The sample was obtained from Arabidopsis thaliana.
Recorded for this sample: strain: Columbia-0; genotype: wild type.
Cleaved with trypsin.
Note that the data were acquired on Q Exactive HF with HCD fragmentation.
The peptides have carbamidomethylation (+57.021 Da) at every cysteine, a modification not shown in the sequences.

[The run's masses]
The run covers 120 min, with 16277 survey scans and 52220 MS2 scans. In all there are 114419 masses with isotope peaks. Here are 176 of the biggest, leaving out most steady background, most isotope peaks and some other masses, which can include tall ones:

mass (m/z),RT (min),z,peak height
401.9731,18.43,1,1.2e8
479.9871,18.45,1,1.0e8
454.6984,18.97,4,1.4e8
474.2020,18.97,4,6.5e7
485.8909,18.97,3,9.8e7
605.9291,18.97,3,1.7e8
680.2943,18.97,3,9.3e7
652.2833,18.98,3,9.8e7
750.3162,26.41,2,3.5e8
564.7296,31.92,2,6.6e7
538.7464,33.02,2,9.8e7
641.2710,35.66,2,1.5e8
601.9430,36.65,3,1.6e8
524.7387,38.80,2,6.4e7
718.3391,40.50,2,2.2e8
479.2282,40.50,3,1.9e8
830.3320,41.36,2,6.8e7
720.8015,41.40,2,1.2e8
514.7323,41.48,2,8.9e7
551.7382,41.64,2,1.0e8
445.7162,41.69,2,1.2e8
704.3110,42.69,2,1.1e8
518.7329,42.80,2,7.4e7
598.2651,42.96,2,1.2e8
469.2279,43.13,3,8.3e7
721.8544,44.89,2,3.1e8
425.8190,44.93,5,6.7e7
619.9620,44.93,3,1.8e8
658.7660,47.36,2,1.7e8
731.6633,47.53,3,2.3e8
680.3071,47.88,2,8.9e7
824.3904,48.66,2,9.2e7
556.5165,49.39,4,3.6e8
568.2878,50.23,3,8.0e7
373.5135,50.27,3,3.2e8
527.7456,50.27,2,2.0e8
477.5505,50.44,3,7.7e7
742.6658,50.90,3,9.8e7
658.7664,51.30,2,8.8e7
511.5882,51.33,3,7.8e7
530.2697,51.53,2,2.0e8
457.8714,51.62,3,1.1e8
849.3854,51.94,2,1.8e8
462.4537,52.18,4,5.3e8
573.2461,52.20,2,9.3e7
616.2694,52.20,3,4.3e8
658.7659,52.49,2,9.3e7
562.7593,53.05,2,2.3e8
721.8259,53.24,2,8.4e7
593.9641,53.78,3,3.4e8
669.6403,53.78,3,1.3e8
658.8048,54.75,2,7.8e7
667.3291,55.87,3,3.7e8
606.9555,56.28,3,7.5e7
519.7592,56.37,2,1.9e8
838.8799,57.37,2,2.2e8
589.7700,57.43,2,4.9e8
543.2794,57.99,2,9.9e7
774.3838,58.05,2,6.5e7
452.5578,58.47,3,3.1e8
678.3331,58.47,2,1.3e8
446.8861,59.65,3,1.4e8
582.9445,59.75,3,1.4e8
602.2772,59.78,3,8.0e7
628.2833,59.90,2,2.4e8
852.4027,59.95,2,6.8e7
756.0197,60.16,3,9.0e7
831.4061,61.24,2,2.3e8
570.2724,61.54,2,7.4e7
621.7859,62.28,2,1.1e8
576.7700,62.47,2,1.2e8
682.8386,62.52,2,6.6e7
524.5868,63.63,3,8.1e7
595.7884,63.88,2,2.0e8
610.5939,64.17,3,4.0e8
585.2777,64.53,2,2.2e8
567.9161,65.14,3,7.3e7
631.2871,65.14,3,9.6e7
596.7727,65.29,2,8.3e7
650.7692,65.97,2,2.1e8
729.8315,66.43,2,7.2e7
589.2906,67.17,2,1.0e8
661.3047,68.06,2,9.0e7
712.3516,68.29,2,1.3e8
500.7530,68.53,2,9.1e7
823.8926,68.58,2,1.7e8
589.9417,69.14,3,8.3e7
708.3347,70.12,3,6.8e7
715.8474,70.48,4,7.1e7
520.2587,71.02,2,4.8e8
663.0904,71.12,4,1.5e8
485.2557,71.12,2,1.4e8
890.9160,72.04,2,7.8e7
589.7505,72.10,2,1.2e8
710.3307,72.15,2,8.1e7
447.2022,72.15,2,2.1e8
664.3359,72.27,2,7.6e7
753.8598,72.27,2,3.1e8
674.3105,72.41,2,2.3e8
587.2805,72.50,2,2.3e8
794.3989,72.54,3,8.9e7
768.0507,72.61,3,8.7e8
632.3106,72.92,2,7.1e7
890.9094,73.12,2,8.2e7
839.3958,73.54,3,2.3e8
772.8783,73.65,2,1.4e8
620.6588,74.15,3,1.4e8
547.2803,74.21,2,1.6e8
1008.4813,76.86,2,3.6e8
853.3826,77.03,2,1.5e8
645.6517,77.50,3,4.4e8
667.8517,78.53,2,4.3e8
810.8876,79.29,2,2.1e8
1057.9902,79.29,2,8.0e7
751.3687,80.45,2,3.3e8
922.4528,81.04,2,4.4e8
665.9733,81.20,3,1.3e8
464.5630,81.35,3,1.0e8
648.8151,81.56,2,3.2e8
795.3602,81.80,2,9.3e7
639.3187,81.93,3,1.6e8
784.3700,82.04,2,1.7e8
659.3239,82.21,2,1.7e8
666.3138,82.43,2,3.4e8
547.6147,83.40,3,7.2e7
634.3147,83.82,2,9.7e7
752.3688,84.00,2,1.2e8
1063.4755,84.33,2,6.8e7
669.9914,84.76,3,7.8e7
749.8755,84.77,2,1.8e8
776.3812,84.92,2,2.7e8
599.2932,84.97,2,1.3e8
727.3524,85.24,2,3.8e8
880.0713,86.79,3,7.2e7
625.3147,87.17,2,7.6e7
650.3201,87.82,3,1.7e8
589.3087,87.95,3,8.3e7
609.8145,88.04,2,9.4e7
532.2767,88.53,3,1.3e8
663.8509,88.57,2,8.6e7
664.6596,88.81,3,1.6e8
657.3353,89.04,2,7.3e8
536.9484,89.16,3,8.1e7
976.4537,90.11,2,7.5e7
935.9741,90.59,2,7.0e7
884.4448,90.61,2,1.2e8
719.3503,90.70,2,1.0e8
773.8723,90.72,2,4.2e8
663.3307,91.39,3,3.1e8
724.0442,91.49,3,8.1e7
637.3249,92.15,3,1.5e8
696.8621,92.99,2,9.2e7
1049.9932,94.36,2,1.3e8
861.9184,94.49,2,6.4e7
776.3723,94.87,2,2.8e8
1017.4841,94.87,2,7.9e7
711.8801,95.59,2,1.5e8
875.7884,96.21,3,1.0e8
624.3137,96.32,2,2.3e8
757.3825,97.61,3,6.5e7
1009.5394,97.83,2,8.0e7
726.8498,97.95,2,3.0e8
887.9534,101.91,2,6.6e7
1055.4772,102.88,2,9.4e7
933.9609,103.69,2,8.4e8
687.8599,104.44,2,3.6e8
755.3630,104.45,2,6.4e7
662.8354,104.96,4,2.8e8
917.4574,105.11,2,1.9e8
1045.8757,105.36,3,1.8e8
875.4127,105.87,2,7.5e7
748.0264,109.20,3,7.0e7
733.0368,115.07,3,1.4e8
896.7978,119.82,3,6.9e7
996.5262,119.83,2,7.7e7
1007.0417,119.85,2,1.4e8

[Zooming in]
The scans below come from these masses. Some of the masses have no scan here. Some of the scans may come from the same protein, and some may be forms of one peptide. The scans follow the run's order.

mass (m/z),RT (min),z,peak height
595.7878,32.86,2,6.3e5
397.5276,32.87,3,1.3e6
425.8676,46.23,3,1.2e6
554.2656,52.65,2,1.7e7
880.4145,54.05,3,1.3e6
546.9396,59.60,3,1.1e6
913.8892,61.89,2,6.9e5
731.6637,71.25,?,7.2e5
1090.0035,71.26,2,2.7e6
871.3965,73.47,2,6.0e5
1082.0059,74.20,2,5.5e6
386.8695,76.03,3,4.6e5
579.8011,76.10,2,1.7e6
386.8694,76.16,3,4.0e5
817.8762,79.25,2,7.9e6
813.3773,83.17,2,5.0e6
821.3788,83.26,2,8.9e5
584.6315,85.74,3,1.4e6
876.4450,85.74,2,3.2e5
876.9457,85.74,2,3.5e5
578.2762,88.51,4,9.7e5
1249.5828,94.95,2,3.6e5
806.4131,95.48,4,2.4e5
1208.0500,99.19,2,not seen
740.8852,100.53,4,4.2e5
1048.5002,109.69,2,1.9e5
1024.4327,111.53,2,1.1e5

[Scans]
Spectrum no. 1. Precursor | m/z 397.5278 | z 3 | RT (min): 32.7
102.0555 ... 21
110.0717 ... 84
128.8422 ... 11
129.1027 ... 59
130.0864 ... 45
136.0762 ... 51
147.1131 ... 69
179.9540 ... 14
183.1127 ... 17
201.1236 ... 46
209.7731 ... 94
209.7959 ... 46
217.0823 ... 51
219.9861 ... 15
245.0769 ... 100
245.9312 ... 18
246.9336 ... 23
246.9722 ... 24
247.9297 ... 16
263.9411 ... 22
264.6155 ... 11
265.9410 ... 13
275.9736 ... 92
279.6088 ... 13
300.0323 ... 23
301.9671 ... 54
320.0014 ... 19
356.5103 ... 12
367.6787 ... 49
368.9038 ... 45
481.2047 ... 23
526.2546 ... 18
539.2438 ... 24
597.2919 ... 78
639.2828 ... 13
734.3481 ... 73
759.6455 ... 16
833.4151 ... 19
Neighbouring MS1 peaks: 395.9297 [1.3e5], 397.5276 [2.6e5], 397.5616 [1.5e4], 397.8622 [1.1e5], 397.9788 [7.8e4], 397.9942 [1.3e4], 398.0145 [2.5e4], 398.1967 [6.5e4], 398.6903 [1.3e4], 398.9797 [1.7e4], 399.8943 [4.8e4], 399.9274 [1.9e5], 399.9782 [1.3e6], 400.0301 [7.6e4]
Best match: LDEVHASYEK
Confidence in the match: confident, 99%
Alternatives: none in contention
From: Plant intracellular Ras-group-related LRR protein 9 (PIRL9, Q8VYG9)
Identified fragments: {"147.11": "y1+", "526.25": "y4+", "597.29": "y5+", "734.35": "y6+", "367.68": "y6++", "833.42": "y7+", "539.24": "y9++", "129.10": "y1-H2O+", "130.09": "y1-NH3+", "201.12": "a2+", "481.20": "internal DEVH", "102.06": "immonium E", "110.07": "immonium H", "136.08": "immonium Y"}

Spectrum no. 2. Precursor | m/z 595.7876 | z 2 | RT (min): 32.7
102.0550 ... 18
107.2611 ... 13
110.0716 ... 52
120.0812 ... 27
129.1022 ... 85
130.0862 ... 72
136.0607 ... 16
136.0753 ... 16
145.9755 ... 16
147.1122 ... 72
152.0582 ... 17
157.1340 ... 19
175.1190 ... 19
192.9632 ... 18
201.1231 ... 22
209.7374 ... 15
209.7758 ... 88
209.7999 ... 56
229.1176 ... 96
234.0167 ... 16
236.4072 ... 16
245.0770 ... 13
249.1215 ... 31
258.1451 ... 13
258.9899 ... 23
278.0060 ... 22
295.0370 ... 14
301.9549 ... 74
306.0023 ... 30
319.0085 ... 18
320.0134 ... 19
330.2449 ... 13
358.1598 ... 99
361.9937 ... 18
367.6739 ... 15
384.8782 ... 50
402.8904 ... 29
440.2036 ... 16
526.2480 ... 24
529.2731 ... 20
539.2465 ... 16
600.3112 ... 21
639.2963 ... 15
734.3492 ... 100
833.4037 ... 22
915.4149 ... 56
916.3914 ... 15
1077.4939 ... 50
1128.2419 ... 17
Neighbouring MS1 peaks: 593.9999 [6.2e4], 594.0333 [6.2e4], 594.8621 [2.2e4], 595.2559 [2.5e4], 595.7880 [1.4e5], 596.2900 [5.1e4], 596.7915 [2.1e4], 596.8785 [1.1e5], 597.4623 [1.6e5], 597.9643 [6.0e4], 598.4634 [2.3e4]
The same neutral mass as scan 1, at another charge and at about the same time. Recurring here: that scan's y1+, y4+, y6+, y6++, y7+ and y9++.
Best match: LDEVHASYEK
Confidence in the match: confident, 99%
Alternatives: none in contention
From: Plant intracellular Ras-group-related LRR protein 9 (PIRL9, Q8VYG9)
Identified fragments: {"147.11": "y1+", "526.25": "y4+", "734.35": "y6+", "367.67": "y6++", "833.40": "y7+", "1077.49": "y9+", "539.25": "y9++", "229.12": "b2+", "358.16": "b3+", "915.41": "b8+", "129.10": "y1-H2O+", "130.09": "y1-NH3+", "258.15": "y2-H2O+", "201.12": "a2+", "245.08": "internal DE", "102.06": "immonium E", "110.07": "immonium H", "136.08": "immonium Y"}

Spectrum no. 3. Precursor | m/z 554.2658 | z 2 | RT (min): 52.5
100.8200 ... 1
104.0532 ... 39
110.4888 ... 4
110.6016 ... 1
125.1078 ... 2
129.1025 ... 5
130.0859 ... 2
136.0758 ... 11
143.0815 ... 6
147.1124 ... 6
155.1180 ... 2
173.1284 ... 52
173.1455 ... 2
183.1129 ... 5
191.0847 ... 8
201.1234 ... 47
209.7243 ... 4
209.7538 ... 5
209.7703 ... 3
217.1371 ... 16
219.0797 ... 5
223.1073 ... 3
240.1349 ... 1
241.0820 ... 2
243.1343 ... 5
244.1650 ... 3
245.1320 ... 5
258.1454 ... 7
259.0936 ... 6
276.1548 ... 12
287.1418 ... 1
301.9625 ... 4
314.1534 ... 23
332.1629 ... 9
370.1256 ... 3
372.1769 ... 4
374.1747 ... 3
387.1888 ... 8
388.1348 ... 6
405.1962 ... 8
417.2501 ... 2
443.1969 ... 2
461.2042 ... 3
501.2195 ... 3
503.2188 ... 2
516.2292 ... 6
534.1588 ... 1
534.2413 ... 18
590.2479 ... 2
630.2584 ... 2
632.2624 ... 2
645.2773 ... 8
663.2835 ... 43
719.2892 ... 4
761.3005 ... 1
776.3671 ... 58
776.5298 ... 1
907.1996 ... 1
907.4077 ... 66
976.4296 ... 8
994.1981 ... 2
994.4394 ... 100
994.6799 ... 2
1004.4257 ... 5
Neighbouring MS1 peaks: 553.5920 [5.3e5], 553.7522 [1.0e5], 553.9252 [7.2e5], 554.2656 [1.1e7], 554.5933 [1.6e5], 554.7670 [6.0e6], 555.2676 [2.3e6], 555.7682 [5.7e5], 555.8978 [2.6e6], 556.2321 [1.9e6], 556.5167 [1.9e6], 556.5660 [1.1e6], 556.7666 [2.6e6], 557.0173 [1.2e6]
Best match: ISMLEEEEK
Confidence in the match: confident, 99%
Alternatives: none in contention
From: Plant intracellular Ras-group-related LRR protein 9 (PIRL9, Q8VYG9)
Identified fragments: {"147.11": "y1+", "276.15": "y2+", "405.20": "y3+", "534.24": "y4+", "663.28": "y5+", "776.37": "y6+", "907.41": "y7+", "994.44": "y8+", "201.12": "b2+", "332.16": "b3+", "129.10": "y1-H2O+", "130.09": "y1-NH3+", "258.15": "y2-H2O+", "387.19": "y3-H2O+", "516.23": "y4-H2O+", "645.28": "y5-H2O+", "976.43": "y8-H2O+", "183.11": "b2-H2O+", "314.15": "b3-H2O+", "173.13": "a2+", "191.08": "internal SM-CO", "217.14": "internal ML-CO", "219.08": "internal SM", "241.08": "internal EE-H2O", "243.13": "internal LE", "245.13": "internal ML", "259.09": "internal EE", "370.13": "internal EEE-H2O", "372.18": "internal LEE", "374.17": "internal MLE", "388.13": "internal EEE", "461.20": "internal SMLE", "501.22": "internal LEEE", "503.22": "internal MLEE", "104.05": "immonium M"}

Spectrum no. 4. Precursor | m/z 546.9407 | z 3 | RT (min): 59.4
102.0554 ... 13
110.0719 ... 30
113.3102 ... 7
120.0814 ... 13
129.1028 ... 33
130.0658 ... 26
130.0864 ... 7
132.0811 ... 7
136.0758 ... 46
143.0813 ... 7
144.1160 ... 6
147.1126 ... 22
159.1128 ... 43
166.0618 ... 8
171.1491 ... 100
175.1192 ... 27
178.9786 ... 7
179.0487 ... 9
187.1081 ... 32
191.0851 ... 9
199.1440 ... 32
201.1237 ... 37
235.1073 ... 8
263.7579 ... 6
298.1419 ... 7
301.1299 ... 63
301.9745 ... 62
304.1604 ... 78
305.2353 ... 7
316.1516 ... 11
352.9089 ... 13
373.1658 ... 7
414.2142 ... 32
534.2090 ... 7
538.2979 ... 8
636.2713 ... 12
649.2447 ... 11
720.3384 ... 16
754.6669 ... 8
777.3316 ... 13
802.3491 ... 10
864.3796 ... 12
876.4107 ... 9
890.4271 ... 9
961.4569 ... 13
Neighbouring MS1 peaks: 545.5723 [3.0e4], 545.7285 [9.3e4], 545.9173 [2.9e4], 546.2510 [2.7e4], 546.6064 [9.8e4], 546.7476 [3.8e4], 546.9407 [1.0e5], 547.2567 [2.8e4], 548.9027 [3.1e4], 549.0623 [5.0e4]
Best match: VVSVEYALKDDDER via the M+1 peak
Confidence in the match: confident, 99%
Alternatives: none in contention
From: Serine/arginine-rich splicing factor RS31 (RS31, P92964)
Identified fragments: {"175.12": "y1+", "304.16": "y2+", "534.21": "y4+", "649.24": "y5+", "777.33": "y6+", "890.43": "y7+", "961.46": "y8+", "720.34": "y12++", "199.14": "b2+", "171.15": "a2+", "298.14": "internal SVE-H2O", "316.15": "internal SVE", "102.06": "immonium E", "136.08": "immonium Y"}

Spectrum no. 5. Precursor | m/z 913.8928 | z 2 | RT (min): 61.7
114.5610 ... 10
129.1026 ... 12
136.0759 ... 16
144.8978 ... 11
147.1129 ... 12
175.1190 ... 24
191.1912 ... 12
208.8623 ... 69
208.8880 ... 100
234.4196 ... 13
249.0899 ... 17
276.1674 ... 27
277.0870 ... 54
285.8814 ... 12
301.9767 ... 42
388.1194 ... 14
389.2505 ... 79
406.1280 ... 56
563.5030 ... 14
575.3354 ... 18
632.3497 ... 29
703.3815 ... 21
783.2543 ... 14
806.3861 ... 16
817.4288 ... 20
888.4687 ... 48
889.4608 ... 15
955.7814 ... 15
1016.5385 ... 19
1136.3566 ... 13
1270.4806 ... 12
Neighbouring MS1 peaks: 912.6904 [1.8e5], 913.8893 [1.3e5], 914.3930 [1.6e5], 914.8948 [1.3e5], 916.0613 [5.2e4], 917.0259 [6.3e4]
Best match: M(ox)EEEM(ox)EQANAGWLTR
Confidence in the match: confident, 99%
Alternatives: none in contention
From: Plant intracellular Ras-group-related LRR protein 9 (PIRL9, Q8VYG9)
Identified fragments: {"175.12": "y1+", "276.17": "y2+", "389.25": "y3+", "575.34": "y4+", "632.35": "y5+", "703.38": "y6+", "817.43": "y7+", "888.47": "y8+", "1016.54": "y9+", "277.09": "b2+", "406.13": "b3+", "388.12": "b3-H2O+", "249.09": "a2+"}

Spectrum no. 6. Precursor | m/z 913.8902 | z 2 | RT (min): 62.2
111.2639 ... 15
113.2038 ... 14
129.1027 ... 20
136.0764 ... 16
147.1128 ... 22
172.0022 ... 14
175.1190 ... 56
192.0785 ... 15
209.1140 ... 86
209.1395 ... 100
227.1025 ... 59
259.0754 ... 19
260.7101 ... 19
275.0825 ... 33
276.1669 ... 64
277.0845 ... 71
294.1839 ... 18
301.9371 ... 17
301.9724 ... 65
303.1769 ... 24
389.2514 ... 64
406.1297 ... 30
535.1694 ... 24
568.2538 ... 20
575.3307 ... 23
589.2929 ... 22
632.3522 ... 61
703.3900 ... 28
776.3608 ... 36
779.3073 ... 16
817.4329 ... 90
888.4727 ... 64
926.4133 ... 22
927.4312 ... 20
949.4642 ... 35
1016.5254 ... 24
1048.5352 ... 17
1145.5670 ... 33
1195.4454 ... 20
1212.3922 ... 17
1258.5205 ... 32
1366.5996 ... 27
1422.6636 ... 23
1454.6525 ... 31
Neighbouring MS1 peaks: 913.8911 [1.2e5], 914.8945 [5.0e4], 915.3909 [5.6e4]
The same precursor as scan 5. Recurring here: that scan's y2+, y3+, y4+, y5+, y6+, y7+, y8+ and y9+.
Best match: M(ox)EEEM(ox)EQANAGWLTR
Confidence in the match: confident, 99%
Alternatives: none in contention
From: Plant intracellular Ras-group-related LRR protein 9 (PIRL9, Q8VYG9)
Identified fragments: {"175.12": "y1+", "276.17": "y2+", "389.25": "y3+", "575.33": "y4+", "632.35": "y5+", "703.39": "y6+", "817.43": "y7+", "888.47": "y8+", "1016.53": "y9+", "1145.57": "y10+", "277.08": "b2+", "406.13": "b3+", "535.17": "b4+", "259.08": "b2-H2O+"}

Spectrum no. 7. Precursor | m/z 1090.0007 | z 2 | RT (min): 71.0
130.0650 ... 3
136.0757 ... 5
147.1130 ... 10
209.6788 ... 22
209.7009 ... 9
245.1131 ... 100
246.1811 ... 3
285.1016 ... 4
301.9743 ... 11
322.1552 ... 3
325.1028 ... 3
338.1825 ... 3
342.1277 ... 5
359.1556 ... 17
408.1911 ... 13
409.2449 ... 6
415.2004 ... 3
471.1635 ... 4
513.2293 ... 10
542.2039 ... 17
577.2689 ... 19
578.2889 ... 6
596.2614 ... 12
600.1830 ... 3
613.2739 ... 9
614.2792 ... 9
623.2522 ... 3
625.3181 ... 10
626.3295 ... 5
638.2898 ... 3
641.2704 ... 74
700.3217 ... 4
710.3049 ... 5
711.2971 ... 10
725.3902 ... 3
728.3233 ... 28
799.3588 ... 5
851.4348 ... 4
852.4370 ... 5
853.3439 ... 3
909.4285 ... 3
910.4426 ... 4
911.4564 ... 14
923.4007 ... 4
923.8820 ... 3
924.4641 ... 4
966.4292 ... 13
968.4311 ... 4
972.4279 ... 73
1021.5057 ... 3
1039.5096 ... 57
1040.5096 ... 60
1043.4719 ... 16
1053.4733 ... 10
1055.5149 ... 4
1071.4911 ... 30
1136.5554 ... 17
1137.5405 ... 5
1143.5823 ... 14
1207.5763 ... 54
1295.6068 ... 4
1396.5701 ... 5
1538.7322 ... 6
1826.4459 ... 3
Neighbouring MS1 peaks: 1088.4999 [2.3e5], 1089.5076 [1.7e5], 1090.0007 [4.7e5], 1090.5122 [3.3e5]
Best match: M(ox)HGEAVPDLGLAPGTQETNPE
Confidence in the match: confident, 99%
Alternatives: none in contention
From: Beta-amylase 2, chloroplastic (BAM2, O65258)
Identified fragments: {"245.11": "y2+", "359.16": "y3+", "972.43": "y9+", "1043.47": "y10+", "1538.73": "y15+", "285.10": "b2+", "342.13": "b3+", "471.16": "b4+", "542.20": "b5+", "641.27": "b6+", "853.34": "b8+", "966.43": "b9+", "1207.58": "b12+", "577.27": "b6-CH4SO+", "623.25": "b6-H2O+", "1143.58": "b12-CH4SO+", "613.27": "a6+", "513.23": "internal PGTQE", "614.28": "internal PGTQET"}

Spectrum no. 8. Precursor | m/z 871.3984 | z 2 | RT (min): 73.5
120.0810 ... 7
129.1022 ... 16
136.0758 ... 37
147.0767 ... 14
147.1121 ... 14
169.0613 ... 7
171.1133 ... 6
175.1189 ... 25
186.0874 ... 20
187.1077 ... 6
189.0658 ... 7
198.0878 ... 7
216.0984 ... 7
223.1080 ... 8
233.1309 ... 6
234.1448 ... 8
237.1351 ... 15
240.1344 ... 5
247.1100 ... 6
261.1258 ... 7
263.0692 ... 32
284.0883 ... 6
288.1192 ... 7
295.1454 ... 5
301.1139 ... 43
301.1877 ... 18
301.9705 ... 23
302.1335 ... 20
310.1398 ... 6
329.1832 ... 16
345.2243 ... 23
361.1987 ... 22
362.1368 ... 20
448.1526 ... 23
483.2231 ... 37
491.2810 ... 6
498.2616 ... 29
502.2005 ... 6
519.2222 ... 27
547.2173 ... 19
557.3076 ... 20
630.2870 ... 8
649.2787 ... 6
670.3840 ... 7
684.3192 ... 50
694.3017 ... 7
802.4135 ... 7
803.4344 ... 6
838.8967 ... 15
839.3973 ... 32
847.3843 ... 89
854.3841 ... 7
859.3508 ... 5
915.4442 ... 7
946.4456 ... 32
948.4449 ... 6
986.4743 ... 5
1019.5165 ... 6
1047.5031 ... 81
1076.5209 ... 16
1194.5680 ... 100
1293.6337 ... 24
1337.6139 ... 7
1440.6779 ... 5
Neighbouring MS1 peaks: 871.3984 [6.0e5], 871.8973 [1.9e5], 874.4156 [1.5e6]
Best match: GQDM(ox)VFTVYGEHWR via the M+1 peak
Confidence in the match: confident, 99%
Alternatives: none in contention
From: Trans-cinnamate 4-monooxygenase (CYP73A5, P92994)
Identified fragments: {"175.12": "y1+", "361.20": "y2+", "498.26": "y3+", "684.32": "y5+", "847.38": "y6+", "946.45": "y7+", "1047.50": "y8+", "1194.57": "y9+", "1293.63": "y10+", "1440.68": "y11+", "186.09": "b2+", "301.11": "b3+", "448.15": "b4+", "547.22": "b5+", "169.06": "b2-NH3+", "284.09": "b3-NH3+", "483.22": "b5-CH4SO+", "630.29": "b6-CH4SO+", "519.22": "a5+", "838.90": "parent-CH4SO++", "247.11": "internal M(ox)V", "263.07": "internal DM(ox)", "362.14": "internal DM(ox)V", "120.08": "immonium F", "136.08": "immonium Y", "839.40": "parent-CH4SO++ isotope"}

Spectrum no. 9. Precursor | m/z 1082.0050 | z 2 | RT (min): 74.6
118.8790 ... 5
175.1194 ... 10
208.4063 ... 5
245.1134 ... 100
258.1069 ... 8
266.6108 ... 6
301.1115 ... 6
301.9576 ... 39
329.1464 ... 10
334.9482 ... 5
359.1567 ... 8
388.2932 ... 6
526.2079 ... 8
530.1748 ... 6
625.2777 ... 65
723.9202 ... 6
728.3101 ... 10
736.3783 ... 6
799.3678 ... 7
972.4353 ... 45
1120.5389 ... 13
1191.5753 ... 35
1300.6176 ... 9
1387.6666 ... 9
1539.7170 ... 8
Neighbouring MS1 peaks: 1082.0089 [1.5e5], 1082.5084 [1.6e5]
Compared with scan 7, the neutral mass is about 15.99 Da lighter. Recurring here: that scan's y2+, y3+ and y9+. Moved by the same mass: that scan's b5+ to 526.21, b6+ to 625.28, b12+ to 1191.58.
Best match: MHGEAVPDLGLAPGTQETNPE
Confidence in the match: fairly confident, 90%
Alternatives: none in contention
From: Beta-amylase 2, chloroplastic (BAM2, O65258)
Identified fragments: {"245.11": "y2+", "359.16": "y3+", "972.44": "y9+", "526.21": "b5+", "625.28": "b6+", "1120.54": "b11+", "1191.58": "b12+", "258.11": "internal QE"}

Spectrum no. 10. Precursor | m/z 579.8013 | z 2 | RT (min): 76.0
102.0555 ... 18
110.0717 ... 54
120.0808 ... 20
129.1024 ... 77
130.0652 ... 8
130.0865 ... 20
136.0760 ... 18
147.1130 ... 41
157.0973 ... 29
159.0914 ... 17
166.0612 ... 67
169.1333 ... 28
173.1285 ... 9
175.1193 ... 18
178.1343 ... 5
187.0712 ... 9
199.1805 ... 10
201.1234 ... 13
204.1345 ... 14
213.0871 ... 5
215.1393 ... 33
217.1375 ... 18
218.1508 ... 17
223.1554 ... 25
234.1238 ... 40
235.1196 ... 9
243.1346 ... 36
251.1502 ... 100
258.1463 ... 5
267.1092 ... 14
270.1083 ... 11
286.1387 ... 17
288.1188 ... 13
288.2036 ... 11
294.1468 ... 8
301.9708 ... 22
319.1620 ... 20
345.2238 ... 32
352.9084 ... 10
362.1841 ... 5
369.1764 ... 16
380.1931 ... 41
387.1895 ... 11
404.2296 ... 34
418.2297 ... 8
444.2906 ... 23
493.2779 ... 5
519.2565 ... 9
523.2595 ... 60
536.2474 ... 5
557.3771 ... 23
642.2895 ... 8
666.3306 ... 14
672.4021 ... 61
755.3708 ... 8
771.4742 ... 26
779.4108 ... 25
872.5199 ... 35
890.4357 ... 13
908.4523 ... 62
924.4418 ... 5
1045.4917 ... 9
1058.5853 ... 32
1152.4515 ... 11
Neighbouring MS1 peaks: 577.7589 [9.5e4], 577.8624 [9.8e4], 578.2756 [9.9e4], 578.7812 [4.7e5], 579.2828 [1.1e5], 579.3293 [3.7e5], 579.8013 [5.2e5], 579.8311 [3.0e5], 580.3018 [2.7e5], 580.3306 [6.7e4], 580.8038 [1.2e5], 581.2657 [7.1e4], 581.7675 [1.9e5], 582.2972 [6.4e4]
Best match: IHEIFDWAK
Confidence in the match: confident, 99%
Alternatives: none in contention
From: hypothetical protein (AT9943_LOCUS7035, A0A7G2E9Y2)
Identified fragments: {"147.11": "y1+", "218.15": "y2+", "404.23": "y3+", "519.26": "y4+", "666.33": "y5+", "779.41": "y6+", "908.45": "y7+", "523.26": "y8++", "251.15": "b2+", "380.19": "b3+", "493.28": "b4+", "755.37": "b6+", "129.10": "y1-H2O+", "130.09": "y1-NH3+", "201.12": "y2-NH3+", "890.44": "y7-H2O+", "362.18": "b3-H2O+", "223.16": "a2+", "215.14": "internal EI-CO", "243.13": "internal EI", "267.11": "internal HE", "102.06": "immonium E", "110.07": "immonium H", "120.08": "immonium F", "159.09": "immonium W"}
Further peaks fit a co-eluting peptide: VGETVDLVGLR/2 at m/z 579.33, with b2+ 157.10, y1+ 175.12, b3+ 286.14, y2+ 288.20, y3+ 345.22, b4+ 387.19, y4+ 444.29, y5+ 557.38, y6+ 672.40, y7+ 771.47, y8+ 872.52, y10+ 1058.59

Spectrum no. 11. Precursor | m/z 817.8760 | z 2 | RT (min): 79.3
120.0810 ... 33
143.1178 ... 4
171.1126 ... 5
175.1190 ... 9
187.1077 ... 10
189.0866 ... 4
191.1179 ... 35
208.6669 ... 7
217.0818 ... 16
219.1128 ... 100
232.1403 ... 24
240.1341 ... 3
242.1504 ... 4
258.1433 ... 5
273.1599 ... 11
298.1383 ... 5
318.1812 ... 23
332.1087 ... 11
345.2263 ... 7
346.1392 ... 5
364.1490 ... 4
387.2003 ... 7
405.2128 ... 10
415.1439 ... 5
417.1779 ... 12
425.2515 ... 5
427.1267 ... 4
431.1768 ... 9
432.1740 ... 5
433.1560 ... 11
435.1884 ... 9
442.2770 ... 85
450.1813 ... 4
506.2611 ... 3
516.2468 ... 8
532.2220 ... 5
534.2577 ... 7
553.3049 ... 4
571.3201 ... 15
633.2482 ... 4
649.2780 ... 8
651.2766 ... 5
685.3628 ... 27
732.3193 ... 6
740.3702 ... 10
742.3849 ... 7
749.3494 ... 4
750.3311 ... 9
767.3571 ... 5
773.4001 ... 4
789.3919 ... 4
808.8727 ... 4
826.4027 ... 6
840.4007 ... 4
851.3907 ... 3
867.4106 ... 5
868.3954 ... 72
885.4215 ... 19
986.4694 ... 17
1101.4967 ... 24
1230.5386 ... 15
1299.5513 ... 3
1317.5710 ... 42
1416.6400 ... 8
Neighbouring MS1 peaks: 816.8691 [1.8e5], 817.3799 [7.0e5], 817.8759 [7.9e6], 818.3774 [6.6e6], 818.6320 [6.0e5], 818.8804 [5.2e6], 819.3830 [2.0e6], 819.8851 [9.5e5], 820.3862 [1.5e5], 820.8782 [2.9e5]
Best match: no reliable match

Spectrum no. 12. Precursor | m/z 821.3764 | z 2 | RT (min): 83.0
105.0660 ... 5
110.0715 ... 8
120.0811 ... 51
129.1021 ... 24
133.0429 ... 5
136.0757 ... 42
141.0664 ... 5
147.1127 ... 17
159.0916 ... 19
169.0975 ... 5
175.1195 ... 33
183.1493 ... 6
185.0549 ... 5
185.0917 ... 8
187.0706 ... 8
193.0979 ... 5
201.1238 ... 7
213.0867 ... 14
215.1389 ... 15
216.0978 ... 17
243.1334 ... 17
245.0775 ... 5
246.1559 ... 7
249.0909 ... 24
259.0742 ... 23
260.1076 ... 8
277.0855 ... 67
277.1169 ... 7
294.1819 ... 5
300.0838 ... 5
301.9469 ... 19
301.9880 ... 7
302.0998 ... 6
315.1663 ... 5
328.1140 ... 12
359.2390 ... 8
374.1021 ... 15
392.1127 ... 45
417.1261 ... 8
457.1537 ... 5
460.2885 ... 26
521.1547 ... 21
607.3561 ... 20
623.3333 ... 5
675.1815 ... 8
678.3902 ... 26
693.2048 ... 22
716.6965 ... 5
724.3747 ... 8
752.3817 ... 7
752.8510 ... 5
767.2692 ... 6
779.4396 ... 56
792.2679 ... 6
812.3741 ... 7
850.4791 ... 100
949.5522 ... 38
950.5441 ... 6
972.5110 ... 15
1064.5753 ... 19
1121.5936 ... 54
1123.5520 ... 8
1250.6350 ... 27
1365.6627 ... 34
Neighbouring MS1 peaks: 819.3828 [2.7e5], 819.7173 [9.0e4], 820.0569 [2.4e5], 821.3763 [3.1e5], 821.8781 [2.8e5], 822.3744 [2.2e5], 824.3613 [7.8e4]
Best match: M(ox)EDEGDVATAFTLAR
Confidence in the match: confident, 99%
Alternatives: none in contention
From: Ribose-phosphate pyrophosphokinase 3, chloroplastic (PRS3, Q93Z66)
Identified fragments: {"175.12": "y1+", "246.16": "y2+", "359.24": "y3+", "460.29": "y4+", "607.36": "y5+", "678.39": "y6+", "779.44": "y7+", "850.48": "y8+", "949.55": "y9+", "1064.58": "y10+", "1121.59": "y11+", "1250.64": "y12+", "1365.66": "y13+", "277.09": "b2+", "392.11": "b3+", "521.15": "b4+", "693.20": "b6+", "792.27": "b7+", "213.09": "b2-CH4SO+", "259.07": "b2-H2O+", "328.11": "b3-CH4SO+", "374.10": "b3-H2O+", "457.15": "b4-CH4SO+", "249.09": "a2+", "812.37": "parent-H2O++", "187.07": "internal EG", "215.14": "internal TL", "245.08": "internal ED", "302.10": "internal DEG", "417.13": "internal DEGD", "120.08": "immonium F"}

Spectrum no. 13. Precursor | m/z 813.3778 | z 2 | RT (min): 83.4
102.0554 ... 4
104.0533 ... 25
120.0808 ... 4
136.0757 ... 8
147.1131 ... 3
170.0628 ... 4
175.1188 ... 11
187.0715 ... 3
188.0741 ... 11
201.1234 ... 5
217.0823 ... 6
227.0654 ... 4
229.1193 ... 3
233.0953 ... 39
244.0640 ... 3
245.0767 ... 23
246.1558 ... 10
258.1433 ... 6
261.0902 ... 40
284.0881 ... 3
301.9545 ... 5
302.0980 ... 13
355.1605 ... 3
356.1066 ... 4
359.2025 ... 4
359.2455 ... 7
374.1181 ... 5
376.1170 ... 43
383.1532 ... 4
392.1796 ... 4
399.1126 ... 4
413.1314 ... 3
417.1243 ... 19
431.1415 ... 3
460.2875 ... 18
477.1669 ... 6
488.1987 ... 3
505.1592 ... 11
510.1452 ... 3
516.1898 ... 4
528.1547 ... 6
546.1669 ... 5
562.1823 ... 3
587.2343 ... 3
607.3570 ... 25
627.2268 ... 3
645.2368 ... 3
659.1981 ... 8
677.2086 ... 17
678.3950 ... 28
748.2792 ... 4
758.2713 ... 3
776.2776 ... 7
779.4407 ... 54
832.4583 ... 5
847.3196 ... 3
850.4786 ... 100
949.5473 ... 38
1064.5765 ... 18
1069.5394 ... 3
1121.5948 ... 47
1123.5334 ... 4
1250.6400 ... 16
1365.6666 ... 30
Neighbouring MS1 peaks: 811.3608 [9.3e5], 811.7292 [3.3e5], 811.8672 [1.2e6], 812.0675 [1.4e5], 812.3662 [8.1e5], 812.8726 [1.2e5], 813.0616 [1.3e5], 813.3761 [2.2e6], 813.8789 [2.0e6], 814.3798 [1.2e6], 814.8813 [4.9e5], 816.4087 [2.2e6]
Compared with scan 12, this peptide measures about 16.00 Da lighter. Recurring here: scan 12's y6+, y7+, y8+, y9+, y10+, y11+, y12+ and y13+. Moved by the same mass: that scan's b2+ to 261.09, b3+ to 376.12, b4+ to 505.16, b6+ to 677.21, b7+ to 776.28.
Best match: MEDEGDVATAFTLAR
Confidence in the match: confident, 99%
Alternatives: none in contention
From: Ribose-phosphate pyrophosphokinase 3, chloroplastic (PRS3, Q93Z66)
Identified fragments: {"175.12": "y1+", "246.16": "y2+", "460.29": "y4+", "607.36": "y5+", "678.40": "y6+", "779.44": "y7+", "850.48": "y8+", "949.55": "y9+", "1064.58": "y10+", "1121.59": "y11+", "1250.64": "y12+", "1365.67": "y13+", "261.09": "b2+", "376.12": "b3+", "505.16": "b4+", "562.18": "b5+", "677.21": "b6+", "776.28": "b7+", "847.32": "b8+", "659.20": "b6-H2O+", "758.27": "b7-H2O+", "233.10": "a2+", "477.17": "a4+", "748.28": "a7+", "187.07": "internal EG", "217.08": "internal ED-CO", "227.07": "internal ED-H2O", "245.08": "internal ED", "284.09": "internal DEG-H2O", "302.10": "internal DEG", "356.11": "internal EDE-H2O", "374.12": "internal EDE", "417.12": "internal DEGD", "431.14": "internal EDEG", "102.06": "immonium E", "104.05": "immonium M", "120.08": "immonium F"}

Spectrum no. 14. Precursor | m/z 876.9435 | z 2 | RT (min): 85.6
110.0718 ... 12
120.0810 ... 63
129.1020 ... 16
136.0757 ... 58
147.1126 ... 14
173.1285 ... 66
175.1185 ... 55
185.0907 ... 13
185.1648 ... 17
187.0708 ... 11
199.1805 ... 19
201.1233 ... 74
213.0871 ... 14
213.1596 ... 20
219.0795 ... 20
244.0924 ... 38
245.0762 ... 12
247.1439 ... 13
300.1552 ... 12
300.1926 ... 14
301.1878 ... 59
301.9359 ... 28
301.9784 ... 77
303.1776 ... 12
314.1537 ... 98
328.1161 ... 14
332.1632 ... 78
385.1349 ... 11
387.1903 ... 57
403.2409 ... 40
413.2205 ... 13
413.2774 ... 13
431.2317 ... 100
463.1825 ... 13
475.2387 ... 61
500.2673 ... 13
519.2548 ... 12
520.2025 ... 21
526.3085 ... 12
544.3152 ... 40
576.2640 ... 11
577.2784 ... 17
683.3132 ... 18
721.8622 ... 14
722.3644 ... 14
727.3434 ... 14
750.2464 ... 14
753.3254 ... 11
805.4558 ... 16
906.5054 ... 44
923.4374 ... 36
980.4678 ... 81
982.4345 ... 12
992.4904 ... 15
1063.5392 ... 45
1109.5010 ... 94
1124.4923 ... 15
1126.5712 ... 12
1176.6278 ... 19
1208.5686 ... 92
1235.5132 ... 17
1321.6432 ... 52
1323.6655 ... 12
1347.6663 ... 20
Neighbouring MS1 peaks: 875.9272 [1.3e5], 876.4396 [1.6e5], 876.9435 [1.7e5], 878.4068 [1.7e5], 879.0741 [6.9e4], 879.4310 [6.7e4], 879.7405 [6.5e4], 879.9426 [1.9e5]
Best match: MSIVIVEGGLYDHYR via the M+1 peak
Confidence in the match: confident, 99%
Alternatives: none in contention
From: Probable hexokinase-like 2 protein (At4g37840, Q9T071)
Identified fragments: {"175.12": "y1+", "475.24": "y3+", "753.33": "y5+", "923.44": "y7+", "1109.50": "y9+", "1208.57": "y10+", "1321.64": "y11+", "219.08": "b2+", "332.16": "b3+", "431.23": "b4+", "544.32": "b5+", "314.15": "b3-H2O+", "413.22": "b4-H2O+", "526.31": "b5-H2O+", "173.13": "internal SI-CO", "185.16": "internal IV-CO", "187.07": "internal EG", "201.12": "internal SI", "213.16": "internal IV", "244.09": "internal EGG", "300.19": "internal SIV", "413.28": "internal SIVI", "110.07": "immonium H", "136.08": "immonium Y"}

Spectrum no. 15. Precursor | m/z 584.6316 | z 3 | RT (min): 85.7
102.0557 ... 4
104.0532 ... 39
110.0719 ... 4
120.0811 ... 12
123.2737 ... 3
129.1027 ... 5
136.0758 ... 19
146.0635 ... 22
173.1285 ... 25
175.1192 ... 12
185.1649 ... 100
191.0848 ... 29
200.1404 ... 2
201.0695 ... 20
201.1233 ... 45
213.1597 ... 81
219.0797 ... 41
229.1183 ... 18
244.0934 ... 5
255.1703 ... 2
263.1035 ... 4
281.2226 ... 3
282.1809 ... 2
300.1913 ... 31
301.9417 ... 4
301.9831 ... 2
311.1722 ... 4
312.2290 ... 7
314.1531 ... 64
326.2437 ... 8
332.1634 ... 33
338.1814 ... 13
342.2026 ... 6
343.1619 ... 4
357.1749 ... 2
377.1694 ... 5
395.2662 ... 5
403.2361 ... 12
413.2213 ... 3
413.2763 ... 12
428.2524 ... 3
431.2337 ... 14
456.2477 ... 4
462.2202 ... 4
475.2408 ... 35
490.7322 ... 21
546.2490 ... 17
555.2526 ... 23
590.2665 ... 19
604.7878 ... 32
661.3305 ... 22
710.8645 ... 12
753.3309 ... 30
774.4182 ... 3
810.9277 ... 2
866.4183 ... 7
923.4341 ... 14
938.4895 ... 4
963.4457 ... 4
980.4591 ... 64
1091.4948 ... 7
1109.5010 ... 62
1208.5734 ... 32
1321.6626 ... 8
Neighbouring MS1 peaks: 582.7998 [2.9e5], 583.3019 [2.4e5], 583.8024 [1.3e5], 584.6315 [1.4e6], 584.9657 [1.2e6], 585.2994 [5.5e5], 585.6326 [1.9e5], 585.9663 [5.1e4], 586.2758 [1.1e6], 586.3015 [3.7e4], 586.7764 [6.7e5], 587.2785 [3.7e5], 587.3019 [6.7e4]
Best match: MSIVIVEGGLYDHYR
Confidence in the match: confident, 99%
Alternatives: none in contention
From: Probable hexokinase-like 2 protein (At4g37840, Q9T071)
Identified fragments: {"175.12": "y1+", "338.18": "y2+", "475.24": "y3+", "590.27": "y4+", "753.33": "y5+", "377.17": "y5++", "866.42": "y6+", "923.43": "y7+", "462.22": "y7++", "980.46": "y8+", "490.73": "y8++", "1109.50": "y9+", "555.25": "y9++", "1208.57": "y10+", "604.79": "y10++", "1321.66": "y11+", "661.33": "y11++", "710.86": "y12++", "810.93": "y14++", "219.08": "b2+", "332.16": "b3+", "431.23": "b4+", "1091.49": "y9-H2O+", "546.25": "y9-H2O++", "201.07": "b2-H2O+", "314.15": "b3-H2O+", "413.22": "b4-H2O+", "191.08": "a2+", "403.24": "a4+", "173.13": "internal SI-CO", "185.16": "internal IV-CO", "201.12": "internal SI", "213.16": "internal IV", "229.12": "internal VE", "244.09": "internal EGG", "282.18": "internal SIV-H2O", "300.19": "internal SIV", "312.23": "internal VIV", "326.24": "internal IVI", "342.20": "internal IVE", "343.16": "internal VEGG", "357.17": "internal EGGL", "413.28": "internal SIVI", "102.06": "immonium E", "104.05": "immonium M", "110.07": "immonium H", "136.08": "immonium Y"}

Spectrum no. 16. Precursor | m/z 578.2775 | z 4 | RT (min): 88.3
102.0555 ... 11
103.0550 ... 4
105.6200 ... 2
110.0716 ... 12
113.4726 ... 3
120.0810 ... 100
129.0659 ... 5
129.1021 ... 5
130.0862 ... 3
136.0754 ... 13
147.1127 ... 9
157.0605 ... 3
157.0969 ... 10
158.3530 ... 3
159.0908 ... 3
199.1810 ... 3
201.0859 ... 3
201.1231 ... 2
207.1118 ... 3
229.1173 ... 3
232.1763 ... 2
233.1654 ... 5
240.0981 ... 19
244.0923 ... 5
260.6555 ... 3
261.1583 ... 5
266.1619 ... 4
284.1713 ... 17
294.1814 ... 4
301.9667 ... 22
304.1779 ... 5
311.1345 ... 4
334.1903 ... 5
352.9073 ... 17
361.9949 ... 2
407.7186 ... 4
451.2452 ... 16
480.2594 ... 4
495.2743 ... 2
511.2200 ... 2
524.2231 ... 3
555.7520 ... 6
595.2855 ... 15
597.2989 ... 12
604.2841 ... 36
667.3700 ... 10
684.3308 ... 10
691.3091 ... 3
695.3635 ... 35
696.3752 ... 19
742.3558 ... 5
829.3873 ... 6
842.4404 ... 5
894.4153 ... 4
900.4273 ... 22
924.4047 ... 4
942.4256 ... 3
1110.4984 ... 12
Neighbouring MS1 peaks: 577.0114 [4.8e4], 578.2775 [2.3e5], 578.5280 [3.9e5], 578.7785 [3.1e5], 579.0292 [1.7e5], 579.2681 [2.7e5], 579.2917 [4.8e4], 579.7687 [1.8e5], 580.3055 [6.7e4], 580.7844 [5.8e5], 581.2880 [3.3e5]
Best match: FRFPFFSSSPPAEESPTDHK
Confidence in the match: confident, 99%
Alternatives: none in contention
From: hypothetical protein (AT9943_LOCUS7035, A0A7G2E9Y2)
Identified fragments: {"147.11": "y1+", "284.17": "y2+", "597.30": "y5+", "684.33": "y6+", "942.43": "y8+", "1110.50": "y10+", "555.75": "y10++", "604.28": "y11++", "691.31": "y13++", "304.18": "b2+", "451.25": "b3+", "695.36": "b5+", "842.44": "b6+", "129.10": "y1-H2O+", "130.09": "y1-NH3+", "266.16": "y2-H2O+", "924.40": "y8-H2O+", "595.29": "y11-H2O++", "667.37": "a5+", "201.09": "internal AE", "102.06": "immonium E", "110.07": "immonium H", "120.08": "immonium F"}

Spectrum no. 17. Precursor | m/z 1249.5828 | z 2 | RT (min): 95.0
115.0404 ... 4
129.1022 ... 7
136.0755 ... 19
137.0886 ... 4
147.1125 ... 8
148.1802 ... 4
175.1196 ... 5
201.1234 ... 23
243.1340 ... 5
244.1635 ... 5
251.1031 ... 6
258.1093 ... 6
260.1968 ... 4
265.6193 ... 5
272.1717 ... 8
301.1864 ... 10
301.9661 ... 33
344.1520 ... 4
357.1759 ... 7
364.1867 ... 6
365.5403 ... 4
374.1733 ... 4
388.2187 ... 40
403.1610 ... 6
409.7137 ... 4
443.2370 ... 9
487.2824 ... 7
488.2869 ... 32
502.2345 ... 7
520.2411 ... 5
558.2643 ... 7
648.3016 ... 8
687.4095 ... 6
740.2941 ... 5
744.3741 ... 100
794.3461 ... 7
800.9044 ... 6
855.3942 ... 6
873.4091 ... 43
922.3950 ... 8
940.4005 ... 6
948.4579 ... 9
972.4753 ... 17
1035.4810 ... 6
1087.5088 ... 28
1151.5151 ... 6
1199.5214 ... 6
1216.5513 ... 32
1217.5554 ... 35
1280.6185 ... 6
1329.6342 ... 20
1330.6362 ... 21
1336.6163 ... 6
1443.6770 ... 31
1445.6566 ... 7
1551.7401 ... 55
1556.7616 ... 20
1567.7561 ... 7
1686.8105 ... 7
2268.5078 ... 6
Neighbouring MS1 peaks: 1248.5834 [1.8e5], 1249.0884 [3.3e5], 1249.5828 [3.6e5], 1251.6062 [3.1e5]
Best match: TVYSSCLELNLEDVEPCVSGPK via the M+2 peak
Confidence in the match: confident, 99%
Alternatives: none in contention
From: Aconitate hydratase 1 (ACO1, Q42560)
Identified fragments: {"147.11": "y1+", "244.16": "y2+", "301.19": "y3+", "388.22": "y4+", "487.28": "y5+", "744.37": "y7+", "873.41": "y8+", "972.48": "y9+", "1087.51": "y10+", "1216.55": "y11+", "1329.63": "y12+", "1443.68": "y13+", "1556.76": "y14+", "201.12": "b2+", "364.19": "b3+", "940.40": "b8+", "1280.62": "b11+", "129.10": "y1-H2O+", "855.39": "y8-H2O+", "1199.52": "y11-NH3+", "520.24": "b5-H2O+", "922.40": "b8-H2O+", "1035.48": "b9-H2O+", "243.13": "internal LE", "251.10": "internal YS", "357.18": "internal ELN", "403.16": "internal CLE", "136.08": "immonium Y", "1217.56": "y11+ isotope", "1330.64": "y12+ isotope"}

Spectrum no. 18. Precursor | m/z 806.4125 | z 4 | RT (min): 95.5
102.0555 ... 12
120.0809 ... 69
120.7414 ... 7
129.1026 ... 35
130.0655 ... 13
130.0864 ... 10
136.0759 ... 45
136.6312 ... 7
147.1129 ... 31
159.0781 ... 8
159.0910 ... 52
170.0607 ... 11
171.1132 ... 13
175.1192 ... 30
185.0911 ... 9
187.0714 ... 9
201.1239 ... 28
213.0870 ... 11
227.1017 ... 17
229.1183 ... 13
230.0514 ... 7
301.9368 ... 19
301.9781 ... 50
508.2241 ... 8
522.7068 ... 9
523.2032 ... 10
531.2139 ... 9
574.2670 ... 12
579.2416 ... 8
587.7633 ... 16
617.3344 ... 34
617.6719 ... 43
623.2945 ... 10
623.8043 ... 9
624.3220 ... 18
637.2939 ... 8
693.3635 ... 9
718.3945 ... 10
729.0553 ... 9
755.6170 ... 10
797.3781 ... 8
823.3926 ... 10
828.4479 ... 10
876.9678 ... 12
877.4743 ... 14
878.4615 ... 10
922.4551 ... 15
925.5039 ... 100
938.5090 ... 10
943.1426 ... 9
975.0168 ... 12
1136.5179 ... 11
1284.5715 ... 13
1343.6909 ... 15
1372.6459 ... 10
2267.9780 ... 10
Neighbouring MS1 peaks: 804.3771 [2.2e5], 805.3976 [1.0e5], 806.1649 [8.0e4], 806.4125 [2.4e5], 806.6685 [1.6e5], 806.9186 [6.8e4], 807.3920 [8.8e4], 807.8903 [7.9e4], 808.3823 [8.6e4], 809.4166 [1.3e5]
Best match: WGSNAFHNM(ox)LVVPPGSGIVHQVNLEYLAR via the M+1 peak
Confidence in the match: leaning, 80%
Alternatives: W(ox)GSNAFHNMLVVPPGSGIVHQVNLEYLAR via the M+1 peak, doubtful, 5%
Too few site-determining ions to place the modification firmly.
From: Aconitate hydratase 1 (ACO1, Q42560)
Identified fragments for the first candidate: {"175.12": "y1+", "878.46": "y7+", "828.45": "y15++", "876.97": "y16++", "925.50": "y17++", "617.33": "y17+++", "975.02": "y18++", "531.21": "b9++", "587.76": "b10++", "637.29": "b11++", "1372.65": "b12+", "522.71": "b9-NH3++", "579.24": "b10-NH3++", "171.11": "internal GI", "102.06": "immonium E", "120.08": "immonium F", "136.08": "immonium Y", "159.09": "immonium W", "617.67": "y17+++ isotope", "877.47": "y16++ isotope"}

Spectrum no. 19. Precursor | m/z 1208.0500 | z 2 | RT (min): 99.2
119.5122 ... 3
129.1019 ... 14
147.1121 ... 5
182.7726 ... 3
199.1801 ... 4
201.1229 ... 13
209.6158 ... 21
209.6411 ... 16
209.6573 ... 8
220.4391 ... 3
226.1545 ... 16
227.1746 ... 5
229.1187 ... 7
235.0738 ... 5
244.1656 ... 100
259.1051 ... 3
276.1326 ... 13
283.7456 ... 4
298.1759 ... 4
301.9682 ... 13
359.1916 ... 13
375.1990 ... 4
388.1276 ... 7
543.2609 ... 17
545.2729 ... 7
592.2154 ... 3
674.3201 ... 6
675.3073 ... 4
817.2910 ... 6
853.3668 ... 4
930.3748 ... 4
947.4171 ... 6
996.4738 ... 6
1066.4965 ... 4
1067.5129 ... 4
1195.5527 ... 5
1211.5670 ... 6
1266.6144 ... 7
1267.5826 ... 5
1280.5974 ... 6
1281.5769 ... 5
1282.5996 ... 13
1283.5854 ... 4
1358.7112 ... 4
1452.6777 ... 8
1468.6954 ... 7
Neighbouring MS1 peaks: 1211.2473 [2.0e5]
Best match: no peptide assigned

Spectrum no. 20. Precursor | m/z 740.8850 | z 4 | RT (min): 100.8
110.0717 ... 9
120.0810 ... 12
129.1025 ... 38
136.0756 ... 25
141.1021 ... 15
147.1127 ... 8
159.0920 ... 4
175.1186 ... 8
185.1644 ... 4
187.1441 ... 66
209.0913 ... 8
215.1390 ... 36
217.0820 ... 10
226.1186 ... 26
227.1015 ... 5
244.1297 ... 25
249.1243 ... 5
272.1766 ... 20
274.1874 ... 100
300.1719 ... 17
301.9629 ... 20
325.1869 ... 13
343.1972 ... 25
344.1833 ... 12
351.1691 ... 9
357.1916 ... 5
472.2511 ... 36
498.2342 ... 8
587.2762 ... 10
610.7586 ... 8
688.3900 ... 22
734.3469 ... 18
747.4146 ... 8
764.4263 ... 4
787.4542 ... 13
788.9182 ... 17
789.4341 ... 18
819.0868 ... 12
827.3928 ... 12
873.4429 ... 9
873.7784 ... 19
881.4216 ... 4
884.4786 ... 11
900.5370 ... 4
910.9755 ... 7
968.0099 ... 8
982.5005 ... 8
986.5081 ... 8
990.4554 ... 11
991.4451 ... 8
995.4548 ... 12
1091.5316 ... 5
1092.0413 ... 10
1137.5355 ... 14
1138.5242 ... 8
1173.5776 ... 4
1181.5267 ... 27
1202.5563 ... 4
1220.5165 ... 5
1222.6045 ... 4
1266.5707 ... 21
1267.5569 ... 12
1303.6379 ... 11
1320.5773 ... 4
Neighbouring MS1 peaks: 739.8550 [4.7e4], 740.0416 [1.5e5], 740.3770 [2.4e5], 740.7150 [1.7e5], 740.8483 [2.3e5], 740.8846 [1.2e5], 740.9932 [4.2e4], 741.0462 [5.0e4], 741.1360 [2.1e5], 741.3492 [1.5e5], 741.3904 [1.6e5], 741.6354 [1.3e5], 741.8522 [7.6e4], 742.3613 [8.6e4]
Best match: DKVYPEGTHLMIPWFERPVIYDVR
Confidence in the match: fairly confident, 90%
Alternatives: none in contention
From: Prohibitin-1, mitochondrial (PHB1, O49460)
Identified fragments: {"175.12": "y1+", "274.19": "y2+", "764.43": "y6+", "788.92": "y12++", "910.98": "y14++", "819.09": "y20+++", "873.44": "y21+++", "244.13": "b2+", "343.20": "b3+", "226.12": "b2-H2O+", "227.10": "b2-NH3+", "325.19": "b3-H2O+", "110.07": "immonium H", "120.08": "immonium F", "136.08": "immonium Y", "159.09": "immonium W", "873.78": "y21+++ isotope"}

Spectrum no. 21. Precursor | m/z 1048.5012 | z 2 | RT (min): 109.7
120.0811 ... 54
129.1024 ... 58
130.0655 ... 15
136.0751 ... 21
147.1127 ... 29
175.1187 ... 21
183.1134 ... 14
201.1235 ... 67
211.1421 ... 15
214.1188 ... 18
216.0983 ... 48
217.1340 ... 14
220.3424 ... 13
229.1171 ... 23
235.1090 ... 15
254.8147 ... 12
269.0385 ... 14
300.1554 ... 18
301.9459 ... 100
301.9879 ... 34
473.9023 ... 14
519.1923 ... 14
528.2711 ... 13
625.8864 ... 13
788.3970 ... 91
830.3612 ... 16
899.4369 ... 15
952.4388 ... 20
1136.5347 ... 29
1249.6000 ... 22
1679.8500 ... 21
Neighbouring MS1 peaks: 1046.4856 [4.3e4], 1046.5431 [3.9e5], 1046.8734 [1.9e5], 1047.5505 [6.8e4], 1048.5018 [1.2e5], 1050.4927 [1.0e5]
Best match: NTNSPFWINAYPYFAYK
Confidence in the match: fairly confident, 85%
Alternatives: none in contention
From: glucan endo-1,3-beta-D-glucosidase (AT9943_LOCUS2517, A0A7G2DY61)
Identified fragments: {"147.11": "y1+", "788.40": "y6+", "1136.53": "y9+", "1679.85": "y13+", "216.10": "b2+", "129.10": "y1-H2O+", "830.36": "b7-NH3+", "120.08": "immonium F", "136.08": "immonium Y"}

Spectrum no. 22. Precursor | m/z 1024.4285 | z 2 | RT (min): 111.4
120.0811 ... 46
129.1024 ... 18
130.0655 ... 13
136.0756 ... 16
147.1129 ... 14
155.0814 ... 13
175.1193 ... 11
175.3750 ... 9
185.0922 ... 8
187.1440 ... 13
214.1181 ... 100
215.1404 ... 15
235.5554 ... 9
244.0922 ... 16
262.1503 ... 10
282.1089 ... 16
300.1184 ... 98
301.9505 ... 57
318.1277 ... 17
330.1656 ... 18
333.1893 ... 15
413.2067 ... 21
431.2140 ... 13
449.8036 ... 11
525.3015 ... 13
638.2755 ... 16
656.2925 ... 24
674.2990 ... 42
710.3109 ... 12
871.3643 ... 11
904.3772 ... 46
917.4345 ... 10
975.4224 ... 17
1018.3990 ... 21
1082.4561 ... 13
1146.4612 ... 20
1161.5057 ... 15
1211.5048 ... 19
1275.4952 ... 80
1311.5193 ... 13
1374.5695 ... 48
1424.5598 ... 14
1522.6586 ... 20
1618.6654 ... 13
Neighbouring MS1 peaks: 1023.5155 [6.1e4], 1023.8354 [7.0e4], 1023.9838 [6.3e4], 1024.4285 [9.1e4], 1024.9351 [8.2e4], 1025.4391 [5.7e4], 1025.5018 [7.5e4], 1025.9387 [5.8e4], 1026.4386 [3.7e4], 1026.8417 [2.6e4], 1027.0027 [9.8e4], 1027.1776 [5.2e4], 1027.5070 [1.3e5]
Best match: no confident match

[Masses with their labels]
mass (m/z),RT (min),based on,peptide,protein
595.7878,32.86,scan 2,LDEVHASYEK,PIRL9
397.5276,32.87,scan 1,LDEVHASYEK,PIRL9
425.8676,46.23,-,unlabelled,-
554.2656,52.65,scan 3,ISMLEEEEK,PIRL9
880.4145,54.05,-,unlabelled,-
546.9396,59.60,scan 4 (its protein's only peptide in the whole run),VVSVEYALKDDDER via the M+1 peak,RS31 (rests on one peptide)
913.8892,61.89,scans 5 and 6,M(ox)EEEM(ox)EQANAGWLTR,PIRL9
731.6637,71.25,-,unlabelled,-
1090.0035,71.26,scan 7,M(ox)HGEAVPDLGLAPGTQETNPE,BAM2
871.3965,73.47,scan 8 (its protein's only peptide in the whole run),GQDM(ox)VFTVYGEHWR via the M+1 peak,CYP73A5 (rests on one peptide)
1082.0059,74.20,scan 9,MHGEAVPDLGLAPGTQETNPE,BAM2
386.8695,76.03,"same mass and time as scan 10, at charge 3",IHEIFDWAK,hypothetical protein (A0A7G2E9Y2)
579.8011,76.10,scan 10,IHEIFDWAK,hypothetical protein (A0A7G2E9Y2)
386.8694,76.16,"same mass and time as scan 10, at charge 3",IHEIFDWAK,hypothetical protein (A0A7G2E9Y2)
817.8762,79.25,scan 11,unlabelled,-
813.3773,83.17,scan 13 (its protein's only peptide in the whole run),MEDEGDVATAFTLAR,PRS3 (rests on one peptide)
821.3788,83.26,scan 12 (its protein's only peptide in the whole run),M(ox)EDEGDVATAFTLAR,PRS3 (rests on one peptide)
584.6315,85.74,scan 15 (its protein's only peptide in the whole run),MSIVIVEGGLYDHYR,At4g37840 (rests on one peptide)
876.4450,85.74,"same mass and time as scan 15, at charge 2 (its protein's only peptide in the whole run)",MSIVIVEGGLYDHYR,At4g37840 (rests on one peptide)
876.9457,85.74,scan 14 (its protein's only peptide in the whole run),MSIVIVEGGLYDHYR via the M+1 peak,At4g37840 (rests on one peptide)
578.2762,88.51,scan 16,FRFPFFSSSPPAEESPTDHK,hypothetical protein (A0A7G2E9Y2)
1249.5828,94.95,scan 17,TVYSSCLELNLEDVEPCVSGPK via the M+2 peak,ACO1
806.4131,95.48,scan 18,WGSNAFHNM(ox)LVVPPGSGIVHQVNLEYLAR via the M+1 peak (site uncertain),ACO1
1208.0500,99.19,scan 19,unlabelled,-
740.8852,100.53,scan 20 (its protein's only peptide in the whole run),DKVYPEGTHLMIPWFERPVIYDVR,PHB1 (rests on one peptide)
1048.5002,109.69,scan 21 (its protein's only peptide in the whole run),NTNSPFWINAYPYFAYK,"glucan endo-1,3-beta-D-glucosidase (A0A7G2DY61) (rests on one peptide)"
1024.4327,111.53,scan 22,unlabelled,-

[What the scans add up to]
- Scans 1, 2, 3, 5 and 6: 3 peptides of Plant intracellular Ras-group-related LRR protein 9 (PIRL9, Q8VYG9). These scans cover residues 143-152, 444-452 and 455-469 of its 499 residues.
- Scans 10 and 16: 2 peptides of hypothetical protein (AT9943_LOCUS7035, A0A7G2E9Y2). These scans cover residues 121-140 and 521-529 of its 927 residues.
- Scans 17 and 18: 2 peptides of Aconitate hydratase 1 (ACO1, Q42560). These scans cover residues 163-191 and 357-378 of its 898 residues.